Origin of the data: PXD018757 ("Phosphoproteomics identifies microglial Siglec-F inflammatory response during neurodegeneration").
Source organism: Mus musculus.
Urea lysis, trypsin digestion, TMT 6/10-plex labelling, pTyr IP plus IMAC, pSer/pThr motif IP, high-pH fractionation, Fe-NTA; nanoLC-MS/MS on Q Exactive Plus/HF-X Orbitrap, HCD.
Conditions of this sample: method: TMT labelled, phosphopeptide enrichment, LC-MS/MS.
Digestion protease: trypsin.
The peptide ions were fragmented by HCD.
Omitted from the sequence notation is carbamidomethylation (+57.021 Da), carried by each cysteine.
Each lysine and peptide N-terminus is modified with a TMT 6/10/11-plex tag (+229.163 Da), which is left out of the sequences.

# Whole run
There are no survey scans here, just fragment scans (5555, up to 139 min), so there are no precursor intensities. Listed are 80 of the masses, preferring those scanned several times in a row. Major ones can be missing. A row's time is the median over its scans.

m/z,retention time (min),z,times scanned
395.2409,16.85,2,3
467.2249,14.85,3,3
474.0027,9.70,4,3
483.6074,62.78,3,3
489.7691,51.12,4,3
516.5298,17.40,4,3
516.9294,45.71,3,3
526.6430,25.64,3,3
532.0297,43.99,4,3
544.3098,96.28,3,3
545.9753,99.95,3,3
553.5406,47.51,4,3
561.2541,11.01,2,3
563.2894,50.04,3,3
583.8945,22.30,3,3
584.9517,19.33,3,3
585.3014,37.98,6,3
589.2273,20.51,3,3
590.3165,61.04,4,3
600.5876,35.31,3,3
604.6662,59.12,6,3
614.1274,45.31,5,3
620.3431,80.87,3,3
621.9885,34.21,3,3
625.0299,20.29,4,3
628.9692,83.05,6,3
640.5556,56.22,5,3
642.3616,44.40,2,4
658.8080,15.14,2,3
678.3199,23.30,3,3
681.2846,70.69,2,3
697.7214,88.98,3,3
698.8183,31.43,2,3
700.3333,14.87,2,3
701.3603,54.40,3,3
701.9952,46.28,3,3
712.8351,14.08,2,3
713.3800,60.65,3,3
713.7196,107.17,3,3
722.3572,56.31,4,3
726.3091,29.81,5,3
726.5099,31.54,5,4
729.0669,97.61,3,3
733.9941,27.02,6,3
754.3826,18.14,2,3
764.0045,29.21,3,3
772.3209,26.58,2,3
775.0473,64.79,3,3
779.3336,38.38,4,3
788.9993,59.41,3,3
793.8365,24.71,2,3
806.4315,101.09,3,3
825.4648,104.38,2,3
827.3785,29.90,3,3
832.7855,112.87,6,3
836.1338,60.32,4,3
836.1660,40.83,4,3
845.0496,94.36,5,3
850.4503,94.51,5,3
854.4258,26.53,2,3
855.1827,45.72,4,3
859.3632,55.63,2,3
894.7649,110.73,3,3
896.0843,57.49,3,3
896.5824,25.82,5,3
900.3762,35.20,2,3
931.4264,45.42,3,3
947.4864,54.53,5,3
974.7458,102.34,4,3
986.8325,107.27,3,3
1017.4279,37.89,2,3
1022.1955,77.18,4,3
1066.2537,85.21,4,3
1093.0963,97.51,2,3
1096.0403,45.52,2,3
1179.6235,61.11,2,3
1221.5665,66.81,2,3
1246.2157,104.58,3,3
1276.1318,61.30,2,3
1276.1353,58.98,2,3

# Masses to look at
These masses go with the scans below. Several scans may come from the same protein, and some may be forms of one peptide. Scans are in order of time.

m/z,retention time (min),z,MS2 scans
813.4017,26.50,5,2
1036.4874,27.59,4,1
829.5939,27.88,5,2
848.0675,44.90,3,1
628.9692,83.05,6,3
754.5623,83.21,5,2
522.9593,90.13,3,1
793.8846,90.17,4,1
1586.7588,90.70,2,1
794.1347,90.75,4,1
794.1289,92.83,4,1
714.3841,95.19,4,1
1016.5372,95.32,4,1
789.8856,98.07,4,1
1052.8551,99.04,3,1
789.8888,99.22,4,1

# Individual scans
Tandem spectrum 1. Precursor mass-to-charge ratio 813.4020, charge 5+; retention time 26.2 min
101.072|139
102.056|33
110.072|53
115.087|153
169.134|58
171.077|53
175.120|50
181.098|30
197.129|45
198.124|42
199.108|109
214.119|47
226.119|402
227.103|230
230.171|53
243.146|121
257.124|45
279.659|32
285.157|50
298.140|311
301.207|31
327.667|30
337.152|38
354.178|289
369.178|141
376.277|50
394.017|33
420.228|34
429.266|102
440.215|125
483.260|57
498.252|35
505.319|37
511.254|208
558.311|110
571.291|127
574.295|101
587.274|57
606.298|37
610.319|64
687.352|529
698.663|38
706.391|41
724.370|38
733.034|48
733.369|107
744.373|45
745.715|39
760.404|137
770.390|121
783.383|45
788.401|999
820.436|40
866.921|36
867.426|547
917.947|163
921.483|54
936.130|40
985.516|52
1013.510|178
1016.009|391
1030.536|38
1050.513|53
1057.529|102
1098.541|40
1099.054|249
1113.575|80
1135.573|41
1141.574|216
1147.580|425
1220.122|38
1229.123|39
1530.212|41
Putative IDs:
1. AQEETPQQPEAAAAVTT[Phospho]PVTPAGHSHPETNSNEK, fairly confident, 95%
From: Band 4.1-like protein 1 (Epb41l1, Q9Z2H5)
Explained peaks:
788.40: b5
867.43: y14++
687.35: b4
1147.58: y8
226.12: internal PQ
1016.01: y17++
298.14: internal PEA
354.18: internal PQQ
227.10: internal PE
1141.57: b8
511.25: internal PEAAAA
1013.51: b7
917.95: y15++
369.18: internal PEAA
101.07: imm. Q
760.40: a5
440.22: internal PEAAA
770.39: b5-H2O
558.31: b3
199.11: internal TP
429.27: b2
1057.53: y18-H3PO4++
574.30: y8++
1113.58: a8
169.13: internal PV-CO
921.48: y6
110.07: imm. H
230.17: tag ion
985.52: a7
285.16: internal AAAA
376.28: y1
214.12: internal AAA
783.38: y12++
257.12: internal QQ
197.13: internal PV
198.12: internal PQ-CO
706.39: y4
820.44: y5
505.32: y2
102.06: imm. E
301.21: b1
181.10: internal TP-H2O

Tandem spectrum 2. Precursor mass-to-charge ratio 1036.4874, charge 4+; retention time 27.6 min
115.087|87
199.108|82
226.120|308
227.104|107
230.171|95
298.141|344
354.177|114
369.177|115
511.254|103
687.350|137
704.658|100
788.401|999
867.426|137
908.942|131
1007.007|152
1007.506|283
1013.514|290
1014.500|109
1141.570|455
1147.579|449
Putative IDs:
1. AQEETPQQPEAAAAVTT[Phospho]PVT[Phospho]PAGHSHPETNSNEK, tentative, 50%
2. AQEETPQQPEAAAAVT[Phospho]TPVT[Phospho]PAGHSHPETNSNEK, doubtful, 10%
3. anything else, tentative, 40%
From: Band 4.1-like protein 1 (Epb41l1, Q9Z2H5), if the peptide is right
Explained peaks under the best match:
788.40: b5
1141.57: b8
1147.58: y8
298.14: internal PEA
226.12: internal PQ
1013.51: b7
1007.51: y17-H3PO4++ isotope
1007.01: y17-H3PO4++
687.35: b4
867.43: y14++
908.94: y15-H3PO4++
369.18: internal PEAA
354.18: internal PQQ
227.10: internal PE
511.25: internal PEAAAA
230.17: tag ion
199.11: internal TP

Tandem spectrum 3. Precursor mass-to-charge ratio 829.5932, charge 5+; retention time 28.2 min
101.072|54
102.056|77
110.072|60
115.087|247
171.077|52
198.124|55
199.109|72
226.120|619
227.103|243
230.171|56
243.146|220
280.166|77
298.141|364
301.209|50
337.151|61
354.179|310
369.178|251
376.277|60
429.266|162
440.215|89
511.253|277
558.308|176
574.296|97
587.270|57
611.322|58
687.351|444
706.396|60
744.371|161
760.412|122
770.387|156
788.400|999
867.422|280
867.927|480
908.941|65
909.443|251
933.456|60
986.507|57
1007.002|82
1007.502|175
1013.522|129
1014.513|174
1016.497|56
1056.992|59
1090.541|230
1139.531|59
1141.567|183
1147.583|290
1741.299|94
Putative IDs:
1. AQEETPQQPEAAAAVTT[Phospho]PVT[Phospho]PAGHSHPETNSNEK picked at isotope +1, leaning, 75%
2. AQEETPQQPEAAAAVT[Phospho]TPVT[Phospho]PAGHSHPETNSNEK picked at isotope +1, doubtful, 15%
3. anything else, doubtful, 10%
From: Band 4.1-like protein 1 (Epb41l1, Q9Z2H5)
Explained peaks under the best match:
788.40: b5
226.12: internal PAG
867.93: y14++ isotope
687.35: b4
298.14: internal PEA
354.18: internal PQQ
1147.58: y8
867.42: y14++
511.25: internal PEAAAA
369.18: internal PEAA
909.44: y15-H3PO4++ isotope
1141.57: b8
558.31: b3
1007.50: y17-H3PO4++ isotope
429.27: b2
770.39: b5-H2O
1013.52: b7
574.30: y8++
440.22: internal PEAAA
1007.00: y17-H3PO4++
102.06: imm. E
908.94: y15-H3PO4++
110.07: imm. H
376.28: y1
706.40: y4
587.27: internal PAGHSH
230.17: tag ion
101.07: imm. Q
301.21: b1

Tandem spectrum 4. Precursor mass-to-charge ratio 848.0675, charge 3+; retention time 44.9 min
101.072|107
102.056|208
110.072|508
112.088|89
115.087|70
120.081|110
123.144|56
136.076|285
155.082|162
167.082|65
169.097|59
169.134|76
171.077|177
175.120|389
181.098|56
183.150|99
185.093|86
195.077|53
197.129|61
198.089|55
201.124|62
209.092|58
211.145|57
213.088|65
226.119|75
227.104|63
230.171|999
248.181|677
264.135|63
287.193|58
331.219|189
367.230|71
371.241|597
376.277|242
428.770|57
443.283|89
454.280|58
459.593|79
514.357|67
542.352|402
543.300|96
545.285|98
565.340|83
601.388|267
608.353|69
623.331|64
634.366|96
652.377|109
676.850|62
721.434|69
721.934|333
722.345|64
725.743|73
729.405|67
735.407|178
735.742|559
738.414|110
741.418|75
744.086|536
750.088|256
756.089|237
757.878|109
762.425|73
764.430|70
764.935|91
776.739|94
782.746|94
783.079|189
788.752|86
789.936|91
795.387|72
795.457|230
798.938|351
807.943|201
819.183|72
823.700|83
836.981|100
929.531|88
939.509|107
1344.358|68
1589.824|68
Putative IDs:
1. GVGVPSS[Phospho]PVRAPPDS[Phospho]PTT[Phospho]PVR, tentative, 50%
2. GVGVPS[Phospho]SPVRAPPDS[Phospho]PTT[Phospho]PVR, doubtful, 25%
3. GVGVPSS[Phospho]PVRAPPDSPT[Phospho]T[Phospho]PVR, doubtful, 10%
4. anything else, doubtful, 15%
From: Tau-tubulin kinase 1 (Ttbk1, Q6PCN3)
Explained peaks under the best match:
230.17: tag ion
371.24: y3
542.35: b4
175.12: y1
795.46: b7-H3PO4
652.38: y6-H3PO4
764.94: b14-H3PO4++ isotope
443.28: b3
112.09: imm. R-NH3
764.43: b14-H3PO4++
514.36: a4
623.33: b10++
287.19: b1
454.28: y4-H3PO4

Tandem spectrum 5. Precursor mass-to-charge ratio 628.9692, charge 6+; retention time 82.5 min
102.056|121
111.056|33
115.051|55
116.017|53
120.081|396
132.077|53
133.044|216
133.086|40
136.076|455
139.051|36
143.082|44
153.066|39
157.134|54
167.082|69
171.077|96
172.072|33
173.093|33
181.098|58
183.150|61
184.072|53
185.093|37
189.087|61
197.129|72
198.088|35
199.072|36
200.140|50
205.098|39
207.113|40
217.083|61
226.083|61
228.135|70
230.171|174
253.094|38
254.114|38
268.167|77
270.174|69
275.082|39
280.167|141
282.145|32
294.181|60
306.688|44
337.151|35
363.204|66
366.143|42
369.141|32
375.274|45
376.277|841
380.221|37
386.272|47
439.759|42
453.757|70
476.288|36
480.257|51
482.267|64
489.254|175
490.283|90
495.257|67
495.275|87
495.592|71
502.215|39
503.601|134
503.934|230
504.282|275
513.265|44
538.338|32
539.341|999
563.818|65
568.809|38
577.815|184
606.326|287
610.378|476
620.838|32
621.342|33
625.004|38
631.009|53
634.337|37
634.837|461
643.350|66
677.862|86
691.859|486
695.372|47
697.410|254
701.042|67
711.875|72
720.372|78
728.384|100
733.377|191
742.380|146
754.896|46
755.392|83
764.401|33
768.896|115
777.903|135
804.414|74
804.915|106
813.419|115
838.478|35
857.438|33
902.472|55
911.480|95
Putative IDs:
1. RPEFFTFGGNTAALT[Phospho]PLS[Phospho]PSTSENCSAYK, tentative, 55%
2. RPEFFTFGGNTAALT[Phospho]PLSPS[Phospho]TSENCSAYK, doubtful, 10%
3. RPEFFTFGGNTAALT[Phospho]PLSPSTS[Phospho]ENCSAYK, doubtful, 10%
4. RPEFFTFGGNTAALT[Phospho]PLSPST[Phospho]SENCSAYK, doubtful, 10%
5. anything else, doubtful, 15%
From: Trafficking protein particle complex 8 (Trappc8, A0A286YCX6)
Explained peaks under the best match:
539.34: y2
376.28: y1
691.86: b10++
610.38: y3
634.84: b9++
136.08: imm. Y
120.08: imm. F
606.33: b8++
504.28: b6++
697.41: y4
133.04: imm. C(cam)
733.38: b11-H2O++
577.82: b7++
230.17: tag ion
742.38: b11++
777.90: b12++
102.06: imm. E
768.90: b12-H2O++
813.42: b13++
804.92: b13-H2O++ isotope
171.08: internal ST-H2O
911.48: b15-H3PO4++
495.28: b6-H2O++
804.41: b13-H2O++
453.76: b5++
270.17: y2++
167.08: internal PS-H2O
189.09: internal ST
217.08: internal SE
115.05: internal GG
386.27: b1
306.69: b3++
143.08: internal AA
366.14: internal ALT[Phospho]
502.22: internal PSTSE
275.08: internal NC
205.10: internal FG
568.81: b7-H2O++
380.22: b4++
185.09: internal PS
199.07: internal SE-H2O
172.07: internal GN
857.44: y5
173.09: internal TA

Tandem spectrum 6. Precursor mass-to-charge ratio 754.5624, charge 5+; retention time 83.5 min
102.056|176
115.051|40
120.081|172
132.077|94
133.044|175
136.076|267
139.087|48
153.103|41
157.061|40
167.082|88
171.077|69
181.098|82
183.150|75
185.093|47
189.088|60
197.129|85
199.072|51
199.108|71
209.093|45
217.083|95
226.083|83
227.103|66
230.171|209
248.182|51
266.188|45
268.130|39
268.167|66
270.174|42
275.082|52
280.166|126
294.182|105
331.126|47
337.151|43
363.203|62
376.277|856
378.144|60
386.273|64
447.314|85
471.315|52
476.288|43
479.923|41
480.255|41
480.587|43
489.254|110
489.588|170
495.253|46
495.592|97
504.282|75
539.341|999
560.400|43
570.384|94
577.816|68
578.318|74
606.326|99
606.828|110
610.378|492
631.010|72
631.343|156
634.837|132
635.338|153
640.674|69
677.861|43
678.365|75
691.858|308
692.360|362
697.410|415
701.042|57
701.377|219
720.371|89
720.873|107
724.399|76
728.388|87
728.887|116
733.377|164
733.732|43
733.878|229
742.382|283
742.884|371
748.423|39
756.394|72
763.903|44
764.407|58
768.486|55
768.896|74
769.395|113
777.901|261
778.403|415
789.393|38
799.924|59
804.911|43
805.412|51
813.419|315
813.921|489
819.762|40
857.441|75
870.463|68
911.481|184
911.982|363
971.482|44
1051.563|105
Putative IDs:
1. RPEFFTFGGNTAALT[Phospho]PLS[Phospho]PSTSENCSAYK, leaning, 70%
2. RPEFFTFGGNTAALT[Phospho]PLSPS[Phospho]TSENCSAYK, doubtful, 10%
3. RPEFFTFGGNTAALT[Phospho]PLSPST[Phospho]SENCSAYK, doubtful, 5%
4. RPEFFTFGGNTAALT[Phospho]PLSPSTS[Phospho]ENCSAYK, doubtful, 5%
From: Trafficking protein particle complex 8 (Trappc8, A0A286YCX6)
Explained peaks under the best match:
539.34: y2
376.28: y1
610.38: y3
813.92: b13++ isotope
778.40: b12++ isotope
697.41: y4
742.88: b11++ isotope
911.98: b15-H3PO4++ isotope
692.36: b10++ isotope
813.42: b13++
691.86: b10++
742.38: b11++
136.08: imm. Y
777.90: b12++
733.88: b11-H2O++ isotope
230.17: tag ion
911.48: b15-H3PO4++
102.06: imm. E
133.04: imm. C(cam)
120.08: imm. F
733.38: b11-H2O++
635.34: b9++ isotope
634.84: b9++
769.40: b12-NH3++
606.83: b8++ isotope
606.33: b8++
217.08: internal SE
167.08: internal PS-H2O
504.28: b6++
857.44: y5
578.32: b7++ isotope
768.90: b12-H2O++
199.11: internal PE-CO
171.08: internal ST-H2O
577.82: b7++
227.10: internal PE
386.27: b1
378.14: internal PLS[Phospho]
189.09: internal ST
275.08: internal NC
805.41: b13-NH3++ isotope
199.07: internal SE-H2O
185.09: internal PS
331.13: internal SEN
209.09: internal PE-H2O
971.48: y6
804.91: b13-NH3++
270.17: y2++
115.05: internal GG

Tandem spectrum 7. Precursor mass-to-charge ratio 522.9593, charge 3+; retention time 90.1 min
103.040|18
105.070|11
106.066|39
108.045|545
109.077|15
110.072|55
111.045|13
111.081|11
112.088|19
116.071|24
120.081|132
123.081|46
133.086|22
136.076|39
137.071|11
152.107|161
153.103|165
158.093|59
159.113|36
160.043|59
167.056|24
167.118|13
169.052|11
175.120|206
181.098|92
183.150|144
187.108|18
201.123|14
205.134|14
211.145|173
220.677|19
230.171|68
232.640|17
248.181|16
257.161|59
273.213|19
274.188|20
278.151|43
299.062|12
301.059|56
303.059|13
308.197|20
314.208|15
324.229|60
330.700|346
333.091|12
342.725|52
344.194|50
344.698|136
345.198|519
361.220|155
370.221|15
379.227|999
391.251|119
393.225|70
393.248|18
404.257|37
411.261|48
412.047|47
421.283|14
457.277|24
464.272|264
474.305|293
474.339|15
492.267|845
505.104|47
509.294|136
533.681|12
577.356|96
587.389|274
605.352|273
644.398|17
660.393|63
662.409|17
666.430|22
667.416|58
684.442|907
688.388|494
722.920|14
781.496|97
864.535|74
Putative IDs:
1. DFLT[Phospho]PPLLSVR, confident, 99%
From: AP-2 complex subunit alpha-1 (Ap2a1, P17426)
Explained peaks:
684.44: y6
492.27: b2
345.20: b1
688.39: b4-H3PO4
474.31: y4
587.39: y5
605.35: b3
464.27: a2
175.12: y1
211.15: internal PL
361.22: y3
183.15: internal PL-CO
120.08: imm. F
391.25: y7++
781.50: y7
577.36: a3
864.54: y8-H3PO4
230.17: tag ion
324.23: internal PLL
158.09: y1-NH3
257.16: y2-NH3
667.42: y6-NH3
342.73: y6++
344.19: y3-NH3
411.26: internal PLLS
159.11: internal SV-CO
457.28: y4-NH3
666.43: y6-H2O
308.20: internal PPL
274.19: y2
112.09: imm. R-NH3
187.11: internal SV
314.21: internal LLS
201.12: internal LS
421.28: internal PPLL

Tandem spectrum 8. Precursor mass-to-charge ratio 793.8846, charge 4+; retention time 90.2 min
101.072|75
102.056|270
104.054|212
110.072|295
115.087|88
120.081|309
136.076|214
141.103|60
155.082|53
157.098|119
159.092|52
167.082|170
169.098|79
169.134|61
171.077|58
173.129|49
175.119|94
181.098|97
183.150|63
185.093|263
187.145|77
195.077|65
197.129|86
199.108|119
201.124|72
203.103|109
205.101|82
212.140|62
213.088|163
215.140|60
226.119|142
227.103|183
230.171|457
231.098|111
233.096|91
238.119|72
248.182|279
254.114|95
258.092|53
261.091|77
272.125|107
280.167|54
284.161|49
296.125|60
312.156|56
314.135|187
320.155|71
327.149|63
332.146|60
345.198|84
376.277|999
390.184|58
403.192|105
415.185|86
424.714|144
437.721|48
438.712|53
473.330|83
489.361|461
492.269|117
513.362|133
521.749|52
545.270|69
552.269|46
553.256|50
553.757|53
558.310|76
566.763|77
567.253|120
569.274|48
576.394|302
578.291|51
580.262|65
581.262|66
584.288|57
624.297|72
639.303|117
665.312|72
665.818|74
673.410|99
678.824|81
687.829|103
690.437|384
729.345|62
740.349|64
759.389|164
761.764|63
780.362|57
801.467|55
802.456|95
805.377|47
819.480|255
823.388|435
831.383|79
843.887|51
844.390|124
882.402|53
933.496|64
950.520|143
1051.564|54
Putative IDs:
1. DFM[Oxidation]TT[Phospho]PPCITTETISTTMENSLK, fairly confident, 85%
2. anything else, doubtful, 15%
From: Band 4.1-like protein 1 (Epb41l1, Q9Z2H5)
Explained peaks:
376.28: y1
489.36: y2
230.17: tag ion
823.39: b5-H3PO4
690.44: y4
120.08: imm. F
576.39: y3
102.06: imm. E
819.48: y5
104.05: imm. M
314.14: internal TTE-H2O
950.52: y6
492.27: b2
639.30: b3
673.41: y4-NH3
802.46: y5-NH3
345.20: b1
740.35: b4
933.50: y6-NH3
332.15: internal TTE
801.47: y5-H2O
1051.56: y7
569.27: internal PPCIT

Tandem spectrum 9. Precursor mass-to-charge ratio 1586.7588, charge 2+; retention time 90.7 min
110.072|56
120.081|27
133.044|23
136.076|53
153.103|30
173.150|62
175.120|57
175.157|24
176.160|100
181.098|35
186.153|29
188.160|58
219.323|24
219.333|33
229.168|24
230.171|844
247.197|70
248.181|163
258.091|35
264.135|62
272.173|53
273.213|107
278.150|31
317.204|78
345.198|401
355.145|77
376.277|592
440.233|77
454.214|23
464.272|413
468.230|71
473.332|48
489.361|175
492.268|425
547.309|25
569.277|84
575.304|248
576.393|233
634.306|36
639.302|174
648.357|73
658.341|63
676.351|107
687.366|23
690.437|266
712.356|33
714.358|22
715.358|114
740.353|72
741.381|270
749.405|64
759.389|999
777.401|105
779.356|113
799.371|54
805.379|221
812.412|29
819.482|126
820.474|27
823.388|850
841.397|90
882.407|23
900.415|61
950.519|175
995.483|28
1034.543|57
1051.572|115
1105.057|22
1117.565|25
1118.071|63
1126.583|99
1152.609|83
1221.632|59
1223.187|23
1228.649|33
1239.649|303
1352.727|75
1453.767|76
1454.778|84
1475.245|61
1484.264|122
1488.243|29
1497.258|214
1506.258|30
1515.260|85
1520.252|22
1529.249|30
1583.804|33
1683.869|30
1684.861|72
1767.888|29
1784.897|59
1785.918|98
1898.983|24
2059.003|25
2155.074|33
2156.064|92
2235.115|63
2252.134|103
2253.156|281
Same neutral mass as scan 8, in a different charge state. Recurring here: scan 8's b4, y1, y2, y3, y4, y5, y6 and y7.
Putative IDs:
1. DFM[Oxidation]TT[Phospho]PPCITTETISTTMENSLK, fairly confident, 95%
From: Band 4.1-like protein 1 (Epb41l1, Q9Z2H5)
Explained peaks:
823.39: b5-H3PO4
230.17: tag ion
376.28: y1
492.27: b2
464.27: a2
345.20: b1
1239.65: y9
690.44: y4
575.30: b3-CH4SO
576.39: y3
489.36: y2
950.52: y6
639.30: b3
819.48: y5
1051.57: y7
676.35: b4-CH4SO
2252.13: y18
1126.58: y18++
1454.78: y11 isotope
569.28: internal PPCIT
1152.61: y8
317.20: a1
355.15: internal PPC
1453.77: y11
1352.73: y10
740.35: b4
468.23: internal PPCI
2235.12: y18-NH3
1118.07: y18-NH3++
1221.63: y9-H2O
1784.90: y14
1034.54: y7-NH3
258.09: internal PC
2155.07: y17
712.36: a4
1683.87: y13
1767.89: y14-NH3
120.08: imm. F
1117.57: y18-H2O++
133.04: imm. C(cam)

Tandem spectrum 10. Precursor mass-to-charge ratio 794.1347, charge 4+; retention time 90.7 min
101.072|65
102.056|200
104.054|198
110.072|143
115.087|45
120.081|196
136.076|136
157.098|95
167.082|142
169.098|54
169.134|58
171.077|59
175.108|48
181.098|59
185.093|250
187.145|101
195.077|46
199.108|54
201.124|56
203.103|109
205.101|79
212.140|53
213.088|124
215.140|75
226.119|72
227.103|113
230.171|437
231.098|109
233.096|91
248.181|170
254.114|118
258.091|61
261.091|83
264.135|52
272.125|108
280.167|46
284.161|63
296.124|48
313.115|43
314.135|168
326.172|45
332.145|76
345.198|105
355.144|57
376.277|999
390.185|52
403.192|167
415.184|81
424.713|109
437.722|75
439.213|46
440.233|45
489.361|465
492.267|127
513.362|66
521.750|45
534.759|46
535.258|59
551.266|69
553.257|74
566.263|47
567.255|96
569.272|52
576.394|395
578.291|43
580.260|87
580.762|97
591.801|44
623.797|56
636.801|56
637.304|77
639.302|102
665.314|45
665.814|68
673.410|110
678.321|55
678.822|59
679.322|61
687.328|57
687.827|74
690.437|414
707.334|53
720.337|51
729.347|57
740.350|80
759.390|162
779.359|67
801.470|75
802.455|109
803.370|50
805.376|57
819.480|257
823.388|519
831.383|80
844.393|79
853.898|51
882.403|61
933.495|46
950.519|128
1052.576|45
Putative IDs:
1. DFM[Oxidation]TT[Phospho]PPCITTETISTTMENSLK picked at isotope +1, fairly confident, 85%
2. anything else, doubtful, 15%
From: Band 4.1-like protein 1 (Epb41l1, Q9Z2H5)
Explained peaks:
376.28: y1
823.39: b5-H3PO4
489.36: y2
230.17: tag ion
690.44: y4
576.39: y3
819.48: y5
102.06: imm. E
104.05: imm. M
120.08: imm. F
314.14: internal TTE-H2O
950.52: y6
492.27: b2
673.41: y4-NH3
802.46: y5-NH3
345.20: b1
639.30: b3
740.35: b4
332.15: internal TTE
801.47: y5-H2O
355.14: internal PPC
569.27: internal PPCIT
933.50: y6-NH3

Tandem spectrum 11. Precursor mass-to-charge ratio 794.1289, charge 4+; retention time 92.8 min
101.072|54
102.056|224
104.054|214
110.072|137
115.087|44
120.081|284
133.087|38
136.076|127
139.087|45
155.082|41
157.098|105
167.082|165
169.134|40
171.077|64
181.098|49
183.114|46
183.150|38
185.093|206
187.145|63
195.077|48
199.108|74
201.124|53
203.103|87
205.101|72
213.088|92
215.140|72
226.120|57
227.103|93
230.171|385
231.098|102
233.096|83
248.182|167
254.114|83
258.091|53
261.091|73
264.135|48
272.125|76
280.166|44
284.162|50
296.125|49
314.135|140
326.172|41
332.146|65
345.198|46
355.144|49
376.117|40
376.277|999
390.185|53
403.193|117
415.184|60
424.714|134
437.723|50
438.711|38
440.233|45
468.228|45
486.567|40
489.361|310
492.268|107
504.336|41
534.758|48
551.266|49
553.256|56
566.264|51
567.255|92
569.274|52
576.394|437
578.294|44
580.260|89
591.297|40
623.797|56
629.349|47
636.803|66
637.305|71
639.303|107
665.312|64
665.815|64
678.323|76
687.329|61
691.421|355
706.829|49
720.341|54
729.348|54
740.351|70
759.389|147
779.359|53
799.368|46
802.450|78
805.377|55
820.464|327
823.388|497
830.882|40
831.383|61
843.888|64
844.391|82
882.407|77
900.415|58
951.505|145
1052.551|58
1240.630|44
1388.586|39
Relative to scan 8, the neutral mass is about 0.98 Da heavier. Recurring here: scan 8's b1, b2, b3, b4, y1, y2 and y3. Moved by the same mass: that scan's y4 to 691.42, y5 to 820.46, y6 to 951.51.
Putative IDs:
1. DFM[Oxidation]TTPPCITTETISTT[Phospho]MEN[Deamidated]SLK, fairly confident, 90%
From: Band 4.1-like protein 1 (Epb41l1, Q9Z2H5)
Explained peaks:
376.28: y1
823.39: b5-H2O
576.39: y3
230.17: tag ion
691.42: y4
820.46: y5
489.36: y2
120.08: imm. F
102.06: imm. E
104.05: imm. M
951.51: y6
314.14: internal TTE-H2O
492.27: b2
639.30: b3
802.45: y5-H2O
740.35: b4
332.15: internal TTE
569.27: internal PPCIT
355.14: internal PPC
345.20: b1
468.23: internal PPCI
376.12: internal MEN[Deamidated]

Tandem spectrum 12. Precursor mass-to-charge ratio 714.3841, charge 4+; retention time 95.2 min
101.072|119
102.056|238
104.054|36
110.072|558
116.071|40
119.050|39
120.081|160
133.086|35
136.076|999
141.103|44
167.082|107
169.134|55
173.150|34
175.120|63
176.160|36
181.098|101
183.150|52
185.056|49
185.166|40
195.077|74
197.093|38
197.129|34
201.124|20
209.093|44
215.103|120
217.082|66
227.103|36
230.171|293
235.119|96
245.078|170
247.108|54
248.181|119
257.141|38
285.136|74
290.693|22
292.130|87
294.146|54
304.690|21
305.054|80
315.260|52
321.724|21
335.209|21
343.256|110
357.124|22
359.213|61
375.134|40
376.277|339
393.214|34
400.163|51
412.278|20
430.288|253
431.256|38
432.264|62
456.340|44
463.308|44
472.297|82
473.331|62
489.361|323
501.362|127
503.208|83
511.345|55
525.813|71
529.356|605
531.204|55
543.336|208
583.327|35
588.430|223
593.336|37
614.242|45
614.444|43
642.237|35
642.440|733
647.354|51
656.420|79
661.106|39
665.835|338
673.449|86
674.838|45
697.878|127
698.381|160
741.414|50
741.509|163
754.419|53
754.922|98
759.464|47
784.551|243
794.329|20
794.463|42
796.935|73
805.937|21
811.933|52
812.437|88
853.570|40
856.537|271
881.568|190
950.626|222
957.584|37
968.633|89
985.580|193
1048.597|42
Putative IDs:
1. LSVLVDEYQMDFHPS[Phospho]PVVLK, confident, 99%
From: Mitofusin-2 (Mfn2, Q80U63)
Explained peaks:
136.08: imm. Y
642.44: b4
529.36: b3
110.07: imm. H
376.28: y1
489.36: y2
230.17: tag ion
856.54: b6
430.29: b2
784.55: y5
102.06: imm. E
588.43: y3
950.63: y7-H3PO4
985.58: b7
245.08: internal DE
741.51: b5
120.08: imm. F
501.36: a3
215.10: internal VD
101.07: imm. Q
343.26: b1
235.12: internal HP
292.13: internal YQ
285.14: internal FH
217.08: internal DE-CO
531.20: internal MDFH
511.35: b3-H2O
169.13: internal PV-CO
315.26: a1
400.16: internal DFH
614.44: a4
1048.60: y7
853.57: y6-H3PO4
375.13: internal QMD
257.14: internal FH-CO
593.34: y8++
957.58: a7
104.05: imm. M
197.13: internal PV
412.28: b2-H2O

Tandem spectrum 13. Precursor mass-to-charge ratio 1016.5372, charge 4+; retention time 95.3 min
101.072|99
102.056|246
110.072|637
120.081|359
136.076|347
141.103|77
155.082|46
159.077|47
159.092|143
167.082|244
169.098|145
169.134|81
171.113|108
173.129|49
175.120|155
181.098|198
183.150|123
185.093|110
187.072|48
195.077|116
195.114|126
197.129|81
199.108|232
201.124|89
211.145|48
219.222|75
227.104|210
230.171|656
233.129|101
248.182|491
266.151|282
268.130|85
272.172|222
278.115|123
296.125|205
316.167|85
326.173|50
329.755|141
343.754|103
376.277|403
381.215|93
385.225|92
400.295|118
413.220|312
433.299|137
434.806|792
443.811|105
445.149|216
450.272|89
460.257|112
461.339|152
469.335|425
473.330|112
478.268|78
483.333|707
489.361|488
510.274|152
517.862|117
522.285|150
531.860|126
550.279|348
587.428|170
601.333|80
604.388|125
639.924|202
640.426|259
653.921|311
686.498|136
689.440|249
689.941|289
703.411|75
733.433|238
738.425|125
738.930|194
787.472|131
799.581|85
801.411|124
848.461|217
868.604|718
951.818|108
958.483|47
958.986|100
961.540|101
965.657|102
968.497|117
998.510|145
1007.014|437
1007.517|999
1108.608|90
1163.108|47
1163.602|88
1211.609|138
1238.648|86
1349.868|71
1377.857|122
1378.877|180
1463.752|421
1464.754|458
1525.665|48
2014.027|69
Putative IDs:
1. KVIS[Phospho]PPPFAPS[Phospho]PTLPPAFHPEEFLDEDLK, leaning, 75%
2. KVIS[Phospho]PPPFAPSPT[Phospho]LPPAFHPEEFLDEDLK, doubtful, 20%
From: Roquin-1 (Rc3h1, Q4VGL6)
Explained peaks under the best match:
1007.52: y15++ isotope
434.81: b4-H3PO4++
868.60: b4-H3PO4
483.33: b5-H3PO4++
230.17: tag ion
110.07: imm. H
489.36: y2
1464.75: y10 isotope
1007.01: y15++
1463.75: y10
376.28: y1
120.08: imm. F
550.28: internal PPAFH
413.22: internal PPFA
653.92: b8-H3PO4++
689.94: b9-H3PO4++ isotope
266.15: internal PPA
689.44: b9-H3PO4++
102.06: imm. E
733.43: y4
848.46: y5
738.93: b9++ isotope
587.43: b1
510.27: internal PPPFA
998.51: y15-NH3++
686.50: b2
531.86: b6-H3PO4++
738.43: b9++
604.39: y3
1377.86: b9-H3PO4
400.30: b3++
343.75: b2++
965.66: b5-H3PO4
961.54: y6
958.99: y14++ isotope
1108.61: y7
799.58: b3
316.17: internal PFA
958.48: y14++

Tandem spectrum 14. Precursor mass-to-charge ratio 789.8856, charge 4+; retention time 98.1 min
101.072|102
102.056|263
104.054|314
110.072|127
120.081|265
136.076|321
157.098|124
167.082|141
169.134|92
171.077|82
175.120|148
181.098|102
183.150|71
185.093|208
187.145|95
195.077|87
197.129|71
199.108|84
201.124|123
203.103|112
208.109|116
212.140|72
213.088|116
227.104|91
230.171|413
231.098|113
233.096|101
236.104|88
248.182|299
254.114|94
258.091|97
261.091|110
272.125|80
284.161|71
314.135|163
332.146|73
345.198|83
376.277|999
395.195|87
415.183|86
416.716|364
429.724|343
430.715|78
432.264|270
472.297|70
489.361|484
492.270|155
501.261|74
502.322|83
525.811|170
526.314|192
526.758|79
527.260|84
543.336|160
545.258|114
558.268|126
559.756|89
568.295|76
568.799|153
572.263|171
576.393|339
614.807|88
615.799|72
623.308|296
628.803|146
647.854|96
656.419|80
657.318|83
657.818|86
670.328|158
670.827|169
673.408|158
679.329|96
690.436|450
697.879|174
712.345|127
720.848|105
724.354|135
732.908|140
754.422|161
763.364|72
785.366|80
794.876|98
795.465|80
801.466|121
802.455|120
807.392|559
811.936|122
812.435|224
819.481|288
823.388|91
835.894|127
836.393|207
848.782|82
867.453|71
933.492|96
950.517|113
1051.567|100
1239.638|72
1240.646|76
Against scan 9, the neutral mass is about 15.99 Da lighter. Shared peaks include that scan's y1, y2, y3, y4, y5, y6, y7 and y9. Shifted by that mass: scan 9's b3 to 623.31, b4 to 724.35.
Putative IDs:
1. DFMTT[Phospho]PPCITTETISTTMENSLK, fairly confident, 90%
From: Band 4.1-like protein 1 (Epb41l1, Q9Z2H5)
Explained peaks:
376.28: y1
807.39: b5-H3PO4
489.36: y2
690.44: y4
230.17: tag ion
576.39: y3
104.05: imm. M
623.31: b3
819.48: y5
120.08: imm. F
102.06: imm. E
314.14: internal TTE-H2O
670.33: internal PPCITT
673.41: y4-NH3
492.27: b2
724.35: b4
801.47: y5-H2O
802.46: y5-NH3
950.52: y6
1051.57: y7
933.49: y6-NH3
345.20: b1
1240.65: y9 isotope
568.30: y8-NH3++
332.15: internal TTE
1239.64: y9

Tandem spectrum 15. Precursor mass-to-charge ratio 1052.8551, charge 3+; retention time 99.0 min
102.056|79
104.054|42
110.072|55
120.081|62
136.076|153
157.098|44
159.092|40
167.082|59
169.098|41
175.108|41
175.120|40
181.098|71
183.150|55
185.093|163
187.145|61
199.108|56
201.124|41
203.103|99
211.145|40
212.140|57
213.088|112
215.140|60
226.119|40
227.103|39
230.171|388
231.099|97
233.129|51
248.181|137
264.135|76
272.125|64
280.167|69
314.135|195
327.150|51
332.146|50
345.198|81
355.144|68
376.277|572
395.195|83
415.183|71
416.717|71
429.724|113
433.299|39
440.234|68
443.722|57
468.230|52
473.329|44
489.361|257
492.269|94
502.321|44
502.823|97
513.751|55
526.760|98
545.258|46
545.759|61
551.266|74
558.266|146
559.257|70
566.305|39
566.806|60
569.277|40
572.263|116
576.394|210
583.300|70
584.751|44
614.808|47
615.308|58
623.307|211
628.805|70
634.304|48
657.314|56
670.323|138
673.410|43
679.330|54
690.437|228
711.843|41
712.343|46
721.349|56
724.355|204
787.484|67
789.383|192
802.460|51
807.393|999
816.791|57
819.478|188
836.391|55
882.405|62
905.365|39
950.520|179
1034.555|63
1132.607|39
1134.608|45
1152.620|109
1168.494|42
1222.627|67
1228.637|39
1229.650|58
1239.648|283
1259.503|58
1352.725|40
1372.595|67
Same neutral mass as scan 14, in a different charge state. The peaks in common include scan 14's b4, y1, y2, y3, y4, y5, y6 and y9.
Putative IDs:
1. DFMTT[Phospho]PPCITTETISTTMENSLK, fairly confident, 90%
From: Band 4.1-like protein 1 (Epb41l1, Q9Z2H5)
Explained peaks:
807.39: b5-H3PO4
376.28: y1
230.17: tag ion
1239.65: y9
489.36: y2
690.44: y4
623.31: b3
576.39: y3
724.36: b4
314.14: internal TTE-H2O
819.48: y5
950.52: y6
185.09: internal TT-H2O
670.32: internal PPCITT
213.09: internal TE-H2O
1152.62: y8
203.10: internal TT
231.10: internal TE
492.27: b2
345.20: b1
102.06: imm. E
355.14: internal PPC
1372.60: b9
1222.63: y9-NH3
120.08: imm. F
187.15: internal IT-CO
215.14: internal IT
1259.50: b8
468.23: internal PPCI
802.46: y5-NH3
332.15: internal TTE
1134.61: y8-H2O
673.41: y4-NH3
104.05: imm. M
175.11: internal TT-CO
201.12: internal IS
1352.73: y10
569.28: internal PPCIT
905.37: b5

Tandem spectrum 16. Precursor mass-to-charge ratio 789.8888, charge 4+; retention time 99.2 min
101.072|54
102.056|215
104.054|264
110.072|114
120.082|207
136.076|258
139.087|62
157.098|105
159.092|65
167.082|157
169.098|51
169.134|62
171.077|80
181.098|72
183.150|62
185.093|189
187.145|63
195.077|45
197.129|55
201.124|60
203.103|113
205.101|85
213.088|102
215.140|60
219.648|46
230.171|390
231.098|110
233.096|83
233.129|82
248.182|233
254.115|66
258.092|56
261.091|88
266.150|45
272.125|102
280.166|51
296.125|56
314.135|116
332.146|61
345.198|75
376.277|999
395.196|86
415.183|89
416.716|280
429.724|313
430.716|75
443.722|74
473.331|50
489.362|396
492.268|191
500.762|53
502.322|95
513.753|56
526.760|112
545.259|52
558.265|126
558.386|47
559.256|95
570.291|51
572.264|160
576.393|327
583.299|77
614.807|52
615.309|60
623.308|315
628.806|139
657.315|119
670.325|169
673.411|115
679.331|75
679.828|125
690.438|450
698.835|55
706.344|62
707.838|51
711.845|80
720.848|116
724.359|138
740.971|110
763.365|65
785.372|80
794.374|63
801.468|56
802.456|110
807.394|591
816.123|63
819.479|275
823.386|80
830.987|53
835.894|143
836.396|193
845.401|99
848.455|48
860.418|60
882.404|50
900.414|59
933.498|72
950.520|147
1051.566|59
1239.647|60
Same precursor as scan 14. The peaks in common include that scan's y1, y2, y3, y4, y5, y6, y7 and y9.
Putative IDs:
1. DFMTT[Phospho]PPCITTETISTTMENSLK, fairly confident, 85%
2. anything else, doubtful, 15%
From: Band 4.1-like protein 1 (Epb41l1, Q9Z2H5)
Explained peaks:
376.28: y1
807.39: b5-H3PO4
690.44: y4
489.36: y2
230.17: tag ion
576.39: y3
623.31: b3
819.48: y5
104.05: imm. M
102.06: imm. E
120.08: imm. F
492.27: b2
670.33: internal PPCITT
950.52: y6
724.36: b4
314.14: internal TTE-H2O
673.41: y4-NH3
802.46: y5-NH3
785.37: prec-H2O++++
345.20: b1
933.50: y6-NH3
706.34: b4-H2O
332.15: internal TTE
1239.65: y9
1051.57: y7
801.47: y5-H2O
558.39: y3-H2O

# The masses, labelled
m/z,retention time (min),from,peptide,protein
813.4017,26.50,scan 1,AQEETPQQPEAAAAVTT[Phospho]PVTPAGHSHPETNSNEK,Epb41l1
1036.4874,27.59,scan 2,AQEETPQQPEAAAAVTT[Phospho]PVT[Phospho]PAGHSHPETNSNEK (only a guess),"Epb41l1, if the peptide is right"
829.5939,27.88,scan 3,AQEETPQQPEAAAAVTT[Phospho]PVT[Phospho]PAGHSHPETNSNEK picked at isotope +1 (site uncertain),Epb41l1
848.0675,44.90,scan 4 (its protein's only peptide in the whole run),GVGVPSS[Phospho]PVRAPPDS[Phospho]PTT[Phospho]PVR (site uncertain),Ttbk1 (rests on one peptide)
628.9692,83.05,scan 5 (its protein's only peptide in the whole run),RPEFFTFGGNTAALT[Phospho]PLS[Phospho]PSTSENCSAYK (site uncertain),Trappc8 (rests on one peptide)
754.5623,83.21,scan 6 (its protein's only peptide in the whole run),RPEFFTFGGNTAALT[Phospho]PLS[Phospho]PSTSENCSAYK (site uncertain),Trappc8 (rests on one peptide)
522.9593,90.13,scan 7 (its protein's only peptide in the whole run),DFLT[Phospho]PPLLSVR,Ap2a1 (rests on one peptide)
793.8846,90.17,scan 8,DFM[Oxidation]TT[Phospho]PPCITTETISTTMENSLK,Epb41l1
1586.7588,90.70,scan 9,DFM[Oxidation]TT[Phospho]PPCITTETISTTMENSLK,Epb41l1
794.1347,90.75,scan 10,DFM[Oxidation]TT[Phospho]PPCITTETISTTMENSLK picked at isotope +1,Epb41l1
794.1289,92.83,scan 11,DFM[Oxidation]TTPPCITTETISTT[Phospho]MEN[Deamidated]SLK,Epb41l1
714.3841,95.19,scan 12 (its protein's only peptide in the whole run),LSVLVDEYQMDFHPS[Phospho]PVVLK,Mfn2 (rests on one peptide)
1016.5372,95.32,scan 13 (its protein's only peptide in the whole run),KVIS[Phospho]PPPFAPS[Phospho]PTLPPAFHPEEFLDEDLK (site uncertain),Rc3h1 (rests on one peptide)
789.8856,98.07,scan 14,DFMTT[Phospho]PPCITTETISTTMENSLK,Epb41l1
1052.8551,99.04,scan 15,DFMTT[Phospho]PPCITTETISTTMENSLK,Epb41l1
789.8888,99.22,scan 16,DFMTT[Phospho]PPCITTETISTTMENSLK,Epb41l1

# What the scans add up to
- Scans 1, 3, 8, 9, 10, 11, 14, 15 and 16: 2 peptides of Band 4.1-like protein 1 (Epb41l1, Q9Z2H5). These scans cover residues 14-47 and 737-759 of its 879 residues. Scan 2 may belong here too.